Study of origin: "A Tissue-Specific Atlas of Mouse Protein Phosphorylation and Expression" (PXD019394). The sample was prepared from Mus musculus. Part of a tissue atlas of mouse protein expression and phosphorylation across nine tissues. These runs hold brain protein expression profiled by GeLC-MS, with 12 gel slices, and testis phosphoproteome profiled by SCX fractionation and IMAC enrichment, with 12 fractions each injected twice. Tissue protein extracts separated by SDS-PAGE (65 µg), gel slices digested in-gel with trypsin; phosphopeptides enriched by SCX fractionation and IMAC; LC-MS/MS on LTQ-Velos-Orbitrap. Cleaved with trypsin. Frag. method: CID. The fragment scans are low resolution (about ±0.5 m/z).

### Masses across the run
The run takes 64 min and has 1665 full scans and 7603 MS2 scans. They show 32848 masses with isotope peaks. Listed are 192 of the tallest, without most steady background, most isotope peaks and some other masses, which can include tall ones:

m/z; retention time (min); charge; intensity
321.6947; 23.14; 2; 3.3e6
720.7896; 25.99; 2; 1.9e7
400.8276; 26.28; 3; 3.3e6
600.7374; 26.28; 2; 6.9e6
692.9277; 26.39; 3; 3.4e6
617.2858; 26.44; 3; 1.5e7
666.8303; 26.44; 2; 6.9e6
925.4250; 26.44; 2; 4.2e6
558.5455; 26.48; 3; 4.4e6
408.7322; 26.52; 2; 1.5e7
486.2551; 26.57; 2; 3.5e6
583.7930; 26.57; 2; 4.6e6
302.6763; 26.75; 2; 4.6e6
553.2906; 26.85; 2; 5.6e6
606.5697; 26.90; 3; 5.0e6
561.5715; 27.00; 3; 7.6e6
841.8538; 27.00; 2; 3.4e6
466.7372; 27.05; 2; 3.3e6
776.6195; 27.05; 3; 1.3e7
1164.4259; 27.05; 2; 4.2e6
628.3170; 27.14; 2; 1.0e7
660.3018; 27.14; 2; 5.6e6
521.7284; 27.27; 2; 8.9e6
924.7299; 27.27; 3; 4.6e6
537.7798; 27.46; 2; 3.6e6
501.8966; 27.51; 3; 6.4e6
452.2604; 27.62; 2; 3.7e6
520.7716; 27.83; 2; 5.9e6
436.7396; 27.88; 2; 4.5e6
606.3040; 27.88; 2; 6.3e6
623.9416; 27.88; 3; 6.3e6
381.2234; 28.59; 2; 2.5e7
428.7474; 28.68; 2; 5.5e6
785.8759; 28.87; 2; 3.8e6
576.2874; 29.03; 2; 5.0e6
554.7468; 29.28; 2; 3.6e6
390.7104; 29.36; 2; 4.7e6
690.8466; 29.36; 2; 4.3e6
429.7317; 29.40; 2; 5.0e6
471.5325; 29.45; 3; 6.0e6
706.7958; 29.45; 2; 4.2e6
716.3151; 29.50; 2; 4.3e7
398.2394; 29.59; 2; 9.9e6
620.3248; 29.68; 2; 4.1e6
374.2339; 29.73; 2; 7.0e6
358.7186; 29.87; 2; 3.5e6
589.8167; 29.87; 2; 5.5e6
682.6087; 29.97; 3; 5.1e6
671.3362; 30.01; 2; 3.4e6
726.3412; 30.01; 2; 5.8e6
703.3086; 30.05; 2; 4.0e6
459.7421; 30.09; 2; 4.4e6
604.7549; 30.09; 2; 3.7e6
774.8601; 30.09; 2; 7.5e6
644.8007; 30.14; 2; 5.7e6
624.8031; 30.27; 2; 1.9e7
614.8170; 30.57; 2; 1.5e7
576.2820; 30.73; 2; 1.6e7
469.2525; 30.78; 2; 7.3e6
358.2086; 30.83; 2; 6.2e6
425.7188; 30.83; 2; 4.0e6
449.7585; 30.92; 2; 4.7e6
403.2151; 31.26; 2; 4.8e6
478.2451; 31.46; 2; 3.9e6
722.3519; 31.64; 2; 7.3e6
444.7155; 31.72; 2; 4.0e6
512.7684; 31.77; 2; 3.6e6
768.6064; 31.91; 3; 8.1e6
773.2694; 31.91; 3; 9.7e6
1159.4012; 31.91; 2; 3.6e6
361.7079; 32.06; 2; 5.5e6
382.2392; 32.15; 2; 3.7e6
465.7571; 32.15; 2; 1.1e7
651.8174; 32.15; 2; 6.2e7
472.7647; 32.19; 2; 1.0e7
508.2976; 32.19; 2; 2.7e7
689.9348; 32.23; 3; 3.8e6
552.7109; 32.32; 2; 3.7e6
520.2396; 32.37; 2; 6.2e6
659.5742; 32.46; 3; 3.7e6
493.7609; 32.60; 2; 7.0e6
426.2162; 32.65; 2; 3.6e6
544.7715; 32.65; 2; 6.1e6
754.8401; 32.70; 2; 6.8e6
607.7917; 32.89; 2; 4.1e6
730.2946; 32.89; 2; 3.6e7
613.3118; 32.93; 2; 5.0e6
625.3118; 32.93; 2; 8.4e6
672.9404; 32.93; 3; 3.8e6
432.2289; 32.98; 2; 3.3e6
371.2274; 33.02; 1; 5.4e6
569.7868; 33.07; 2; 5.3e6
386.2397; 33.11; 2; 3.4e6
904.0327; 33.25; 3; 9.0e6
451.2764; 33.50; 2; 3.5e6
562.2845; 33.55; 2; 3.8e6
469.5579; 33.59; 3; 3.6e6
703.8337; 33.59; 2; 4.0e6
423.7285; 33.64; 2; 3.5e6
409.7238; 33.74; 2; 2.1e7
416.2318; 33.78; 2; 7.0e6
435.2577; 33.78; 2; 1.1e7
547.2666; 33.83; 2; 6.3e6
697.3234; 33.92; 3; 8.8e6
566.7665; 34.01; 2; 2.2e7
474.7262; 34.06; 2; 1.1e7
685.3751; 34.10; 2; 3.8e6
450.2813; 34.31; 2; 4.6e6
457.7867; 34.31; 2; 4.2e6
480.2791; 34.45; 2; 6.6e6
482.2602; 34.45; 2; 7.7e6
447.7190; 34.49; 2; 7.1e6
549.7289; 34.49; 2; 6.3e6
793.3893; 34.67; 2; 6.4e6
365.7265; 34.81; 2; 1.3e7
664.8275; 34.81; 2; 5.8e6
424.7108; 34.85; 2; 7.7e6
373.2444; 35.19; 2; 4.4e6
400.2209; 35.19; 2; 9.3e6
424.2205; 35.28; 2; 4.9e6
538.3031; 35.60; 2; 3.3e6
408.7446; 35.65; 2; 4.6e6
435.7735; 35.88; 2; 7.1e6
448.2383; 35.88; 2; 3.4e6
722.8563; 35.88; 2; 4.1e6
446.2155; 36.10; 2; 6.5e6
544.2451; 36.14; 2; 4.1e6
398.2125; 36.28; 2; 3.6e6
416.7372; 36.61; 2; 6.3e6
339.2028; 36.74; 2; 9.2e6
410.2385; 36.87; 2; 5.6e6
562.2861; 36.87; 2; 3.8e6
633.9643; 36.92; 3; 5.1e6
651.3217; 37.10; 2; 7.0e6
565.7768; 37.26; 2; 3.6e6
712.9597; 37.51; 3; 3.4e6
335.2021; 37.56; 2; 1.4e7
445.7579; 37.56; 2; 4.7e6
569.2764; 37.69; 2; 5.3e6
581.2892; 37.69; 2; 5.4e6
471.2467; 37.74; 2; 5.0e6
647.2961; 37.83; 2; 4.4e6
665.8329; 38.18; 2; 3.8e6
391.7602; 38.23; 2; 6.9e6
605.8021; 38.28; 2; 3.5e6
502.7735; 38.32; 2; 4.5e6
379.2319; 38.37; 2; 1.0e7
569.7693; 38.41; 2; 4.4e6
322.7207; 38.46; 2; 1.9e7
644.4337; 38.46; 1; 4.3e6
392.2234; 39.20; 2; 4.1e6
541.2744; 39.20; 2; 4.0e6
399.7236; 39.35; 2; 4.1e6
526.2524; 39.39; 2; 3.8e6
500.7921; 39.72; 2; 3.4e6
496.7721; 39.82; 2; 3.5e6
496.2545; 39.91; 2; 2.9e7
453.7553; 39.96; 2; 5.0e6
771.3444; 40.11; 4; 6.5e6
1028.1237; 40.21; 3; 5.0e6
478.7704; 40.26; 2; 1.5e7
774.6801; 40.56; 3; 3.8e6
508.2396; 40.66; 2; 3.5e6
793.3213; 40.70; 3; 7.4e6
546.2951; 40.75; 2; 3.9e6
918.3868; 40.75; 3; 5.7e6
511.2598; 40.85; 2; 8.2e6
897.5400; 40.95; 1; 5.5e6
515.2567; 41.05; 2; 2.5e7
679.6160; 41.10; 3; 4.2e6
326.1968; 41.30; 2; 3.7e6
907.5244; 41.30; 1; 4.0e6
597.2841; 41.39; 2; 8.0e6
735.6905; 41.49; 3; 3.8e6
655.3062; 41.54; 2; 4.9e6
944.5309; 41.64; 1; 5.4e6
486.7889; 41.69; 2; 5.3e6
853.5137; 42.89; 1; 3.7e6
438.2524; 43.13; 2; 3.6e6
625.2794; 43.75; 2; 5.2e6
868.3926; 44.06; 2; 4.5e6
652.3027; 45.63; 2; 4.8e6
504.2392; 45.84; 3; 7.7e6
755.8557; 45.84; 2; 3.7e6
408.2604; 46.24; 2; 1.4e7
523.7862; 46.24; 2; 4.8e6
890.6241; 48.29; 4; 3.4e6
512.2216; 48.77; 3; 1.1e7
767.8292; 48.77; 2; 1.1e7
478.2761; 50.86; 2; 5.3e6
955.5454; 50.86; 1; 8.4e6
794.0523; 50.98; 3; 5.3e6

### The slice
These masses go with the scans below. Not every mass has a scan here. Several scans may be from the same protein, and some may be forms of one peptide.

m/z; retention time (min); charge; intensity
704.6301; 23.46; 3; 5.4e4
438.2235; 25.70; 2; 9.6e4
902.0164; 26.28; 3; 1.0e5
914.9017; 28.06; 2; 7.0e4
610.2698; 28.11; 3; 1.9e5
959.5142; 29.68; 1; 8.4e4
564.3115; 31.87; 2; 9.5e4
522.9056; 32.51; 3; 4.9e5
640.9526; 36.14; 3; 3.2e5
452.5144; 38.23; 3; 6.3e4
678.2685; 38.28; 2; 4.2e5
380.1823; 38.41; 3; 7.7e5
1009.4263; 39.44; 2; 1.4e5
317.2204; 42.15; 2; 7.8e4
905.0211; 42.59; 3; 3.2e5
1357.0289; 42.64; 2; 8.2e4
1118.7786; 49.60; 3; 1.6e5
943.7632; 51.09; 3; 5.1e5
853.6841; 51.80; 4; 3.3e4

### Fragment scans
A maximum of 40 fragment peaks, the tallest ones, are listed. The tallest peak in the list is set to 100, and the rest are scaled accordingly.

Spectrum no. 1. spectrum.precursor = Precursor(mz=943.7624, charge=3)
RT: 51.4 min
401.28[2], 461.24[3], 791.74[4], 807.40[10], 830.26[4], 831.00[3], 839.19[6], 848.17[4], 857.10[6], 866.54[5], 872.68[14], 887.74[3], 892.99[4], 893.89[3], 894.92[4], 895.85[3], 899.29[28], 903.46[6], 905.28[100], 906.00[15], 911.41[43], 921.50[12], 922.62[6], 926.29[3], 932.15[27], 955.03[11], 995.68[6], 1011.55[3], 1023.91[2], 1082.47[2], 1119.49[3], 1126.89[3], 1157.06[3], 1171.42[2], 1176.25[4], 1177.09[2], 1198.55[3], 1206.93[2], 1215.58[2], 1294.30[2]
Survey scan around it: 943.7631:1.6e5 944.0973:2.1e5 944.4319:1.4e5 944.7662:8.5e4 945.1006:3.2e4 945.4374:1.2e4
Call: ELVHLSELPPTPLHIS(+79.97)EDSSS(+79.97)PER - very low; or ELVHLSELPPT(+79.97)PLHISEDSSS(+79.97)PER - very low; or ELVHLSELPPTPLHISEDS(+79.97)SS(+79.97)PER - very low; or ELVHLSELPPTPLHISEDSS(+79.97)S(+79.97)PER - very low
Localization is not certain.
From: NAD-dependent protein deacetylase sirtuin-1 (Sirt1, Q923E4), if the peptide is right
Labelled peaks for the first candidate:
y3: 401.28
y13^2: 807.40
b8-18: 903.46
y16-98^2: 906.00
parent-98^3: 911.41
b8: 921.50
y16^2: 955.03
b18-98^2: 995.68
y17^2: 1011.55
b20-98^2: 1082.47
y19^2: 1119.49
y20^2: 1176.25
b11-18: 1198.55

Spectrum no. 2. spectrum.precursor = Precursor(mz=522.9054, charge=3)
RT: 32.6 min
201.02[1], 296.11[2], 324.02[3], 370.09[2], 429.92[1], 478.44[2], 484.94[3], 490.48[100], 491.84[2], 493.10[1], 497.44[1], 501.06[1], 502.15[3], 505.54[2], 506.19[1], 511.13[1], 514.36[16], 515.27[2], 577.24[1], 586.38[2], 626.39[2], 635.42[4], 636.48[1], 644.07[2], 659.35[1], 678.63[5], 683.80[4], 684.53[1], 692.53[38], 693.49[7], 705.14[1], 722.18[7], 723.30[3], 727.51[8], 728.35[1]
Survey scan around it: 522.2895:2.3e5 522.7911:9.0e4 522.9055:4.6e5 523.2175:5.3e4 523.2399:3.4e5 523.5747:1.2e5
Call: ISDS(+79.97)ESEELPKPR - moderate; or ISDSES(+79.97)EELPKPR - very low
Localization is not certain.
From: Protein IWS1 homolog (Iws1, Q8C1D8)
Labelled peaks for the first candidate:
y8^2: 478.44
parent-98^3: 490.48
b5-98: 514.36
b5-98 iso1: 515.27
y12-98^2: 678.63
y11^2: 683.80
y12^2: 727.51

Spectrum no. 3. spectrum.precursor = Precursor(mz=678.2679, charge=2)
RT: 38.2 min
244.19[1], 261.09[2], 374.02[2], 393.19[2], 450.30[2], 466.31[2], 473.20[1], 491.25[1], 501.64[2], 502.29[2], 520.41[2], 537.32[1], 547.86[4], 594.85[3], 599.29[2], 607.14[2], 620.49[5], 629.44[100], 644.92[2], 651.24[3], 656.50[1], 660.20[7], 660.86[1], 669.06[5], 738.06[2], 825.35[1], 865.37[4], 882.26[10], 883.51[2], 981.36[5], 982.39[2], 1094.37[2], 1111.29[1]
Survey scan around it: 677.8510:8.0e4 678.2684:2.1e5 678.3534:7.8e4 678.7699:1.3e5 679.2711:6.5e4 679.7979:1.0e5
Call: S(+79.97)WHEESPFEK - very high
From: Dual specificity phosphatase 16 (Dusp16, Q6PCP3)
Labelled peaks:
b3-98: 393.19
y8^2: 501.64
y4: 520.41
y9^2: 594.85
parent-98^2: 629.44
b5-98: 651.24
y7: 865.37

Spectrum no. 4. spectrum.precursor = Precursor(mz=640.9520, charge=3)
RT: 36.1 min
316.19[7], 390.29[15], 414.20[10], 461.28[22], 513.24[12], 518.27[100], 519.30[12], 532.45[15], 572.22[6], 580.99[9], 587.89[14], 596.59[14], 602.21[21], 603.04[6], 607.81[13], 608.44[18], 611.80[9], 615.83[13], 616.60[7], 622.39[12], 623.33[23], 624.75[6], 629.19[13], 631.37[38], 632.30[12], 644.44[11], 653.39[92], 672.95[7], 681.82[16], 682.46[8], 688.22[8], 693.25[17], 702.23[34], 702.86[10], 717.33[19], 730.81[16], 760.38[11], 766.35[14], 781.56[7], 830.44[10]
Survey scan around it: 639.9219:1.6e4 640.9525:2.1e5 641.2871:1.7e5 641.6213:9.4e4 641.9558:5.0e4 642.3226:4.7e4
Call: GLS(+79.97)DHASLDGQELGAQSR - low; or GLSDHAS(+79.97)LDGQELGAQSR - very low
Localization is not certain.
From: SH3 domain-binding protein 5-like (Sh3bp5l, Q99LH9)
Labelled peaks for the first candidate:
y6^2: 316.19
y3: 390.29
y4: 461.28
y5: 518.27
y5 iso1: 519.30
b11-98^2: 532.45
parent-98^3: 608.44
y6: 631.37
y6 iso1: 632.30
b13-98^2: 653.39
b14-98^2: 681.82
b13^2: 702.23
b15-98^2: 717.33
b14^2: 730.81
y7: 760.38
b15^2: 766.35
b16-98^2: 781.56
b16^2: 830.44

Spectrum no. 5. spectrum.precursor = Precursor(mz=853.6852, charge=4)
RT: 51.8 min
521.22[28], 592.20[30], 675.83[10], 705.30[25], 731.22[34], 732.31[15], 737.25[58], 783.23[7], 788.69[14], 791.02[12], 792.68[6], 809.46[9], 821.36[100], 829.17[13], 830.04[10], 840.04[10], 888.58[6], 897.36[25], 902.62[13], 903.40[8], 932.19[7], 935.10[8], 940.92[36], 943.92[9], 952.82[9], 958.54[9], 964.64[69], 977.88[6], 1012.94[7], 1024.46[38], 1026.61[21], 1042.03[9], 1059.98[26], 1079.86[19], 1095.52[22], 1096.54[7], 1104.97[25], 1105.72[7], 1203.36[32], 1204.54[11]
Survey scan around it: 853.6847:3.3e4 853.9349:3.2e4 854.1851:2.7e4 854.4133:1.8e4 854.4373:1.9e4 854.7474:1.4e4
Call: DLSTS(+79.97)PKPSPIPSPVLGQKPNASQSLLAWC(+57.02)R - low; or DLSTSPKPS(+79.97)PIPSPVLGQKPNASQSLLAWC(+57.02)R - very low; or DLS(+79.97)TSPKPSPIPSPVLGQKPNASQSLLAWC(+57.02)R - very low; or DLST(+79.97)SPKPSPIPSPVLGQKPNASQSLLAWC(+57.02)R - very low
Localization is not certain.
From: EH domain-binding protein 1 (Ehbp1, Q69ZW3)
Labelled peaks for the first candidate:
y3: 521.22
y4: 592.20
y18^3: 675.83
y5: 705.30
y20^3: 737.25
b15-18^2: 783.23
b15^2: 792.68
b7: 809.46
parent-98^4: 829.17
b16-18^2: 840.04
b27^3: 940.92
y17^2: 964.64
y18^2: 1012.94
b29^3: 1026.61
y20^2: 1104.97
b11: 1203.36
b11 iso1: 1204.54

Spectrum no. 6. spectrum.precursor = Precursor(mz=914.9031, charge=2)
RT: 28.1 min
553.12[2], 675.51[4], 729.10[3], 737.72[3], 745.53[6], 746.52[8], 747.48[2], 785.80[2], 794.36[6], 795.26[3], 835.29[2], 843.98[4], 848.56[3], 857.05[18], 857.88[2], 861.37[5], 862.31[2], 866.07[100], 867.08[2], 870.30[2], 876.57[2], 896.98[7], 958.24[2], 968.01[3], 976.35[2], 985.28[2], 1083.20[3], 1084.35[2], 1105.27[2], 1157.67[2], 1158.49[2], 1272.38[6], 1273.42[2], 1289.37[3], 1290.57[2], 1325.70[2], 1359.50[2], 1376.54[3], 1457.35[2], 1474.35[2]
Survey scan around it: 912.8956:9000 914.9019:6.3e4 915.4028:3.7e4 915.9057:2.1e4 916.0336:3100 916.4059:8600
Call: AAVLSDS(+79.97)EDDAGNASAKK - moderate; or AAVLS(+79.97)DSEDDAGNASAKK - very low
Localization is not certain.
From: Protein IWS1 homolog (Iws1, Q8C1D8)
Labelled peaks for the first candidate:
y7: 675.51
y14^2: 737.72
y15-98^2: 745.53
y8: 746.52
y8 iso1: 747.48
y15^2: 794.36
y16^2: 843.98
y9: 861.37
y9 iso1: 862.31
parent-98^2: 866.07
b9-98: 870.30
y10-18: 958.24
b10-98: 985.28
b10: 1083.20
b10 iso1: 1084.35
y11: 1105.27
y12: 1272.38
y12 iso1: 1273.42
y13-98: 1289.37
y13-98 iso1: 1290.57
y14-98: 1376.54

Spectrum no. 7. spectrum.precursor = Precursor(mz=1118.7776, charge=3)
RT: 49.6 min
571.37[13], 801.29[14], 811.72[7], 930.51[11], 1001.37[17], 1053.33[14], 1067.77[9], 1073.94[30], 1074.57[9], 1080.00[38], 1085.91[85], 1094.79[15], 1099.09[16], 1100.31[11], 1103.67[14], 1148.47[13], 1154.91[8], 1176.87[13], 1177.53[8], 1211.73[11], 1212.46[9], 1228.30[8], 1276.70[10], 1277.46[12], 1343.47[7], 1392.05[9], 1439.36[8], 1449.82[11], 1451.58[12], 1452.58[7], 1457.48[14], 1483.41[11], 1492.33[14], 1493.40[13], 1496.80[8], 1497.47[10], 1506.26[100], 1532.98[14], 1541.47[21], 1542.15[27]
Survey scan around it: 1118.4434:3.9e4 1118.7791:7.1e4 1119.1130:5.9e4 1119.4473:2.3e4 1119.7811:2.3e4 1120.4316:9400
Call: none found

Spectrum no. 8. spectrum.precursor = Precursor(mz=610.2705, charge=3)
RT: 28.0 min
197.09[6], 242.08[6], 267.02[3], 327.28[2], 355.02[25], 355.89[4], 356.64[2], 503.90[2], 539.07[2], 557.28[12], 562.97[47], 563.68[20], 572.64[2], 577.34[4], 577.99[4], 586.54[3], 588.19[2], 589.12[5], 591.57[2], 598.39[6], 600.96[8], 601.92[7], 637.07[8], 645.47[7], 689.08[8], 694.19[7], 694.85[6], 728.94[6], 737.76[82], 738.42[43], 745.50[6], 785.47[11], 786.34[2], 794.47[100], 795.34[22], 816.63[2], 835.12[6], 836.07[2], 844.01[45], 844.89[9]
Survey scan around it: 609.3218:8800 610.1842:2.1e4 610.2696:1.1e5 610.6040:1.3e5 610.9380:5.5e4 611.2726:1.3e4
Call: AAVLSDS(+79.97)EDDAGNASAKK - low; or AAVLSDSEDDAGNAS(+79.97)AKK - very low
Localization is not certain.
From: Protein IWS1 homolog (Iws1, Q8C1D8)
Labelled peaks for the first candidate:
b3: 242.08
b4: 355.02
b4 iso1: 355.89
b6 or b12-98^2: 557.28
y16^3: 562.97
y13-98^2: 645.47
y13^2: 694.19
y14^2: 737.76
y15-98^2: 745.50
y15-18^2: 785.47
y15^2: 794.47
y16^2: 844.01

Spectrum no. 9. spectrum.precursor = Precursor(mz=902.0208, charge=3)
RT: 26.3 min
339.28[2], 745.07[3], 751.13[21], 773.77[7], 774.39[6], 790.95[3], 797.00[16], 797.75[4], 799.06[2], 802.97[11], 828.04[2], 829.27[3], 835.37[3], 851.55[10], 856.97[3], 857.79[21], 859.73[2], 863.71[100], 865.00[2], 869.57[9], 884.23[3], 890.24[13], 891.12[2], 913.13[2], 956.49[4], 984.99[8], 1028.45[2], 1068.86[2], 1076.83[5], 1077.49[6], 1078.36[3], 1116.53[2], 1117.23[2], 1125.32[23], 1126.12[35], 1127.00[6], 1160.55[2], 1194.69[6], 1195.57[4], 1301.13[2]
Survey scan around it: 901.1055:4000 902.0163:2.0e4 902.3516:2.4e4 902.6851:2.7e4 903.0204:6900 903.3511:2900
Call: LSSS(+79.97)PPSGSGGGGGASSSSHC(+57.02)SGESQC(+57.02)R - low; or LS(+79.97)SSPPSGSGGGGGASSSSHC(+57.02)SGESQC(+57.02)R - very low; or LSS(+79.97)SPPSGSGGGGGASSSSHC(+57.02)SGESQC(+57.02)R - very low
Localization is not certain.
From: Nuclear protein AMMECR1 (Ammecr1, Q9JHT5)
Labelled peaks for the first candidate:
y24^3: 751.13
y25-98^3: 773.77
y26-98^3: 802.97
y26^3: 835.37
parent-98^3: 869.57
y18^2: 884.23
y20^2: 956.49
y21^2 or b22^2: 984.99
y22^2: 1028.45
y23^2: 1076.83
y24-18^2: 1116.53
y24^2: 1125.32

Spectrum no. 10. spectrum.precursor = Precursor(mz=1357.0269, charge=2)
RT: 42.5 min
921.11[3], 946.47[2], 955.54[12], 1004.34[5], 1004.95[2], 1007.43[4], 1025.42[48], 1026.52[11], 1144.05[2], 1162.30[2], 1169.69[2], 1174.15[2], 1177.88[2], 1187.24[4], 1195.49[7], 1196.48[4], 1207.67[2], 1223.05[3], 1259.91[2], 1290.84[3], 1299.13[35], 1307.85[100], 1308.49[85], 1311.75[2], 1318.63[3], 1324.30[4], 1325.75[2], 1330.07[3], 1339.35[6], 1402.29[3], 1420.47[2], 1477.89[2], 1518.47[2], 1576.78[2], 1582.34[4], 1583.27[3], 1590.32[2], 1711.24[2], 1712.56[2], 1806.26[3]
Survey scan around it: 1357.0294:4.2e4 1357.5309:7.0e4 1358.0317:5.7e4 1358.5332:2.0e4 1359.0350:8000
Call: (-17.03)-QASASYDS(+79.97)EEEEEGLPMSYDEKR - high
From: Bromodomain-containing protein 3 (Brd3, Q8K2F0)
Labelled peaks:
y16-98^2: 955.54
y16^2: 1004.34
y8-18: 1007.43
y8: 1025.42
y8 iso1: 1026.52
b11-98: 1162.30
y10: 1195.49
y10 iso1: 1196.48
parent-98^2: 1307.85
y11: 1324.30
b13-98: 1420.47
b13: 1518.47
b15-98: 1590.32

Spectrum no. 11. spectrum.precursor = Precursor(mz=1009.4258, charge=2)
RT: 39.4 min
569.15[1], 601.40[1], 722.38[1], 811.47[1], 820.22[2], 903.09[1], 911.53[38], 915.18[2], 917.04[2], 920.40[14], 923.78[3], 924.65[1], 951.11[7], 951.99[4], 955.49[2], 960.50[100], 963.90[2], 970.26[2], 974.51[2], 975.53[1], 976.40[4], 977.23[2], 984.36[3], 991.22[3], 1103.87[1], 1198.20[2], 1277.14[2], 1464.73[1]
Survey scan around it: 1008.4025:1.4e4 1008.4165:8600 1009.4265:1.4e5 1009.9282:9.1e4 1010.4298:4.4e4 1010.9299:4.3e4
Call: T(+79.97)VASDLQKC(+57.02)DS(+79.97)VEHLR - low; or TVAS(+79.97)DLQKC(+57.02)DS(+79.97)VEHLR - low
Localization is not certain.
From: SH3 domain-binding protein 5-like (Sh3bp5l, Q99LH9)
Labelled peaks for the first candidate:
y6-98: 722.38
b8: 923.78
b8 iso1: 924.65
parent-98^2: 960.50

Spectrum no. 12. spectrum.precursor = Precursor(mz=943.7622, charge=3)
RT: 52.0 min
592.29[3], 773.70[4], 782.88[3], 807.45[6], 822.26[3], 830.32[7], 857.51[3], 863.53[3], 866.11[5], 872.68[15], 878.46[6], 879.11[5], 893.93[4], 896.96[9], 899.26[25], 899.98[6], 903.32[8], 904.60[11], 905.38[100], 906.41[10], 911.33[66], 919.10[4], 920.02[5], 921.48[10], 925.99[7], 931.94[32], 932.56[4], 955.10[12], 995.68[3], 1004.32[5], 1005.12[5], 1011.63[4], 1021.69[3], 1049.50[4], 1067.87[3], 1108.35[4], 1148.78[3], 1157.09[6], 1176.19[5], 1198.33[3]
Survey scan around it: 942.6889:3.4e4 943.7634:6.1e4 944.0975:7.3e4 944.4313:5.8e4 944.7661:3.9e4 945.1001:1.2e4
Call: ELVHLSELPPT(+79.97)PLHISEDSSS(+79.97)PER - very low; or ELVHLSELPPTPLHISEDS(+79.97)SS(+79.97)PER - very low; or ELVHLSELPPTPLHISEDSS(+79.97)S(+79.97)PER - very low; or ELVHLSELPPTPLHIS(+79.97)EDSSS(+79.97)PER - very low
Localization is not certain.
From: NAD-dependent protein deacetylase sirtuin-1 (Sirt1, Q923E4), if the peptide is right
Labelled peaks for the first candidate:
b5: 592.29
b14-98^2: 773.70
b15^2: 879.11
b8-18: 903.32
parent-98^3: 911.33
b8: 921.48
y16^2: 955.10
b18-98^2: 995.68
y17^2: 1011.63
y20^2: 1176.19

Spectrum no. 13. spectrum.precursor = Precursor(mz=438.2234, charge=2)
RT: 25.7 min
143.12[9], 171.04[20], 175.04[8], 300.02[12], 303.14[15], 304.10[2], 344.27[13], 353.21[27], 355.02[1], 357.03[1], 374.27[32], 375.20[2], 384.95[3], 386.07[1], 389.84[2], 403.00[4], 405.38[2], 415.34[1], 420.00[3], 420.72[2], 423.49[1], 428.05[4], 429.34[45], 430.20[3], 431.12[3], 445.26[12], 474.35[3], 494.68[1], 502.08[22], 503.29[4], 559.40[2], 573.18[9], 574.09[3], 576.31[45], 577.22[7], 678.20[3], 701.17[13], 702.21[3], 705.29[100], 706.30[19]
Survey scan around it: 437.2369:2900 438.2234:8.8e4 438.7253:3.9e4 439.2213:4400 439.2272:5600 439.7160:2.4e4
Call: AVEMAAQR - very high
From: Glycerol-3-phosphate phosphatase (Pgp, Q8CHP8)
Labelled peaks:
a2: 143.12
b2: 171.04
y1: 175.04
b3: 300.02
y2: 303.14
y6-18^2: 344.27
y6^2: 353.21
y3: 374.27
y3 iso1: 375.20
y4-17: 428.05
parent-18^2: 429.34
y4: 445.26
b5: 502.08
b6: 573.18
b6 iso1: 574.09
y5: 576.31
y5 iso1: 577.22
b7: 701.17
b7 iso1: 702.21
y6: 705.29
y6 iso1: 706.30

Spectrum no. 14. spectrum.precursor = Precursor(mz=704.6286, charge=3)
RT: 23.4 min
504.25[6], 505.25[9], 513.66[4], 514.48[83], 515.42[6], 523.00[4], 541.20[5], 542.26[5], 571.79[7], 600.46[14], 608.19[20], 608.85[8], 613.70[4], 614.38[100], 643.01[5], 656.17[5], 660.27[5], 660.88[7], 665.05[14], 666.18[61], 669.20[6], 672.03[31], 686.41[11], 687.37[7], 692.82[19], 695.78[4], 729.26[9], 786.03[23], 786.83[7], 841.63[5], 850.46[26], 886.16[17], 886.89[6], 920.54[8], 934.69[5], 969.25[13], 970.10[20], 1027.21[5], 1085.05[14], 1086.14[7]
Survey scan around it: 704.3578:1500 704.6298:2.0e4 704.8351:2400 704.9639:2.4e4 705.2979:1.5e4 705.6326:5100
Call: SSS(+79.97)AENQEGDPGTDKSTPPK - moderate; or SS(+79.97)SAENQEGDPGTDKSTPPK - very low; or S(+79.97)SSAENQEGDPGTDKSTPPK - very low
Localization is not certain.
From: Histone-lysine N-methyltransferase NSD2 (Nsd2, Q8BVE8)
Labelled peaks for the first candidate:
y10-18^2: 505.25
y10^2: 514.48
y12^2: 600.46
b6: 656.17
y13^2: 665.05
parent-98^3: 672.03
b7-98: 686.41
y14^2: 729.26
y15^2: 786.03
y16^2: 850.46
y18-98^2: 920.54
y18^2: 969.25

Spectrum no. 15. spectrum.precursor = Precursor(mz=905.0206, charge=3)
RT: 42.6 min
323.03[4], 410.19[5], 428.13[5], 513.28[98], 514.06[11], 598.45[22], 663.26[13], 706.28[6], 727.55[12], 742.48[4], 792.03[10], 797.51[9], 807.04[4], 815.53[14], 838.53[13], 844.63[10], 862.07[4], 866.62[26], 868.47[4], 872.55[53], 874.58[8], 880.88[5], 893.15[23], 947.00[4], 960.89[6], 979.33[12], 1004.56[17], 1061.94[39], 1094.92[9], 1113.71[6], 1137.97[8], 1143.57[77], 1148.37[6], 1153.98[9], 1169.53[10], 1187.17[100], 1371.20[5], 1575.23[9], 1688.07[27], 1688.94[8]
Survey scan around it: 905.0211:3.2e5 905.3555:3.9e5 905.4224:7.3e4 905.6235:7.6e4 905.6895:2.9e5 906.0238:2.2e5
Call: (-17.03)-QASASYDS(+79.97)EEEEEGLPMSYDEKR - very high
From: Bromodomain-containing protein 3 (Brd3, Q8K2F0)
Labelled peaks:
b4-18: 323.03
b5-18: 410.19
b5: 428.13
y8^2: 513.28
y10^2: 598.45
y11^2: 663.26
b7: 706.28
y12^2: 727.55
y13^2 or y19^3: 792.03
y6: 797.51
y20^3: 815.53
y21-18^3: 838.53
b16-98^2 or y21^3: 844.63
y22^3: 868.47
parent-98^3: 872.55
b16^2: 893.15
y16^2: 1004.56
y17^2: 1061.94
y18-98^2: 1094.92
y19-98^2: 1137.97
y18^2: 1143.57
y19^2: 1187.17

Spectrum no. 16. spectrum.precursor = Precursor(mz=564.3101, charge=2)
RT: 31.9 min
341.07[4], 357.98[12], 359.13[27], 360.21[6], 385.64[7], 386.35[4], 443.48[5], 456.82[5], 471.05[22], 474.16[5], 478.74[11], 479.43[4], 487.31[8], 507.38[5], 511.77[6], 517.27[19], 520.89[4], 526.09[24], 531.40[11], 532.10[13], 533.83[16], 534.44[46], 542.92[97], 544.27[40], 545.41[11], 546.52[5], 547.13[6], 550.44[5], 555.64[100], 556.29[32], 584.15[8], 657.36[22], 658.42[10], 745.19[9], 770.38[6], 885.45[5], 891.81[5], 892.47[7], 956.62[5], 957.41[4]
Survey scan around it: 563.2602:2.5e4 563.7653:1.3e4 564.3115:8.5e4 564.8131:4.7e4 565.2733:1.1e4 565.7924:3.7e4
Call: (+43.01)-QADIIGKPSR - high
From: Glycerol-3-phosphate phosphatase (Pgp, Q8CHP8)
Labelled peaks:
b3: 357.98
y3: 359.13
y3 iso1: 360.21
b4: 471.05
y9^2: 478.74
y4: 487.31
y5-18: 526.09
y5: 544.27
y5 iso1: 545.41
parent-18^2: 555.64
b5: 584.15
y6: 657.36
y6 iso1: 658.42
y7: 770.38
y8: 885.45
y9: 956.62

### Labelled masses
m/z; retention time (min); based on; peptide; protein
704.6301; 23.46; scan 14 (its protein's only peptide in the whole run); SSS(+79.97)AENQEGDPGTDKSTPPK (site uncertain); Nsd2 (rests on one peptide)
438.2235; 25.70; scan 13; AVEMAAQR; Pgp
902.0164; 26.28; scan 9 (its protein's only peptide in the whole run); LSSS(+79.97)PPSGSGGGGGASSSSHC(+57.02)SGESQC(+57.02)R (site uncertain); Ammecr1 (rests on one peptide)
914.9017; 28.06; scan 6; AAVLSDS(+79.97)EDDAGNASAKK (site uncertain); Iws1
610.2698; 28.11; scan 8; AAVLSDS(+79.97)EDDAGNASAKK (site uncertain); Iws1
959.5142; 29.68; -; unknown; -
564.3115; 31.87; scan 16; (+43.01)-QADIIGKPSR; Pgp
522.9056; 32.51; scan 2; ISDS(+79.97)ESEELPKPR (site uncertain); Iws1
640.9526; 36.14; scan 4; GLS(+79.97)DHASLDGQELGAQSR (site uncertain); Sh3bp5l
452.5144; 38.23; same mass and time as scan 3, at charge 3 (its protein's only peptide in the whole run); S(+79.97)WHEESPFEK; Dusp16 (rests on one peptide)
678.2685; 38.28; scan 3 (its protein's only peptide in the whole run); S(+79.97)WHEESPFEK; Dusp16 (rests on one peptide)
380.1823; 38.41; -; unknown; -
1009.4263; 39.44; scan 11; T(+79.97)VASDLQKC(+57.02)DS(+79.97)VEHLR (site uncertain); Sh3bp5l
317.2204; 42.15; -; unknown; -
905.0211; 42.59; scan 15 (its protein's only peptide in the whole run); (-17.03)-QASASYDS(+79.97)EEEEEGLPMSYDEKR; Brd3 (rests on one peptide)
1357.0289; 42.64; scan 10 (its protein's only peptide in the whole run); (-17.03)-QASASYDS(+79.97)EEEEEGLPMSYDEKR; Brd3 (rests on one peptide)
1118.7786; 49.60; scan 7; unknown; -
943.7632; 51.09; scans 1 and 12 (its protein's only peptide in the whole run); ELVHLSELPPTPLHIS(+79.97)EDSSS(+79.97)PER (only a guess); Sirt1, if the peptide is right (rests on one peptide)
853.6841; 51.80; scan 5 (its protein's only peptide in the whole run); DLSTS(+79.97)PKPSPIPSPVLGQKPNASQSLLAWC(+57.02)R (site uncertain); Ehbp1 (rests on one peptide)

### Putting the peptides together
- Scans 2, 6 and 8: 2 peptides of Protein IWS1 homolog (Iws1, Q8C1D8). These scans cover residues 182-194 and 339-356 of its 766 residues.
- Scans 4 and 11: 2 peptides of SH3 domain-binding protein 5-like (Sh3bp5l, Q99LH9). These scans cover residues 339-372 of its 392 residues.
- Scans 13 and 16: 2 peptides of Glycerol-3-phosphate phosphatase (Pgp, Q8CHP8). These scans cover residues 221-238 of its 321 residues.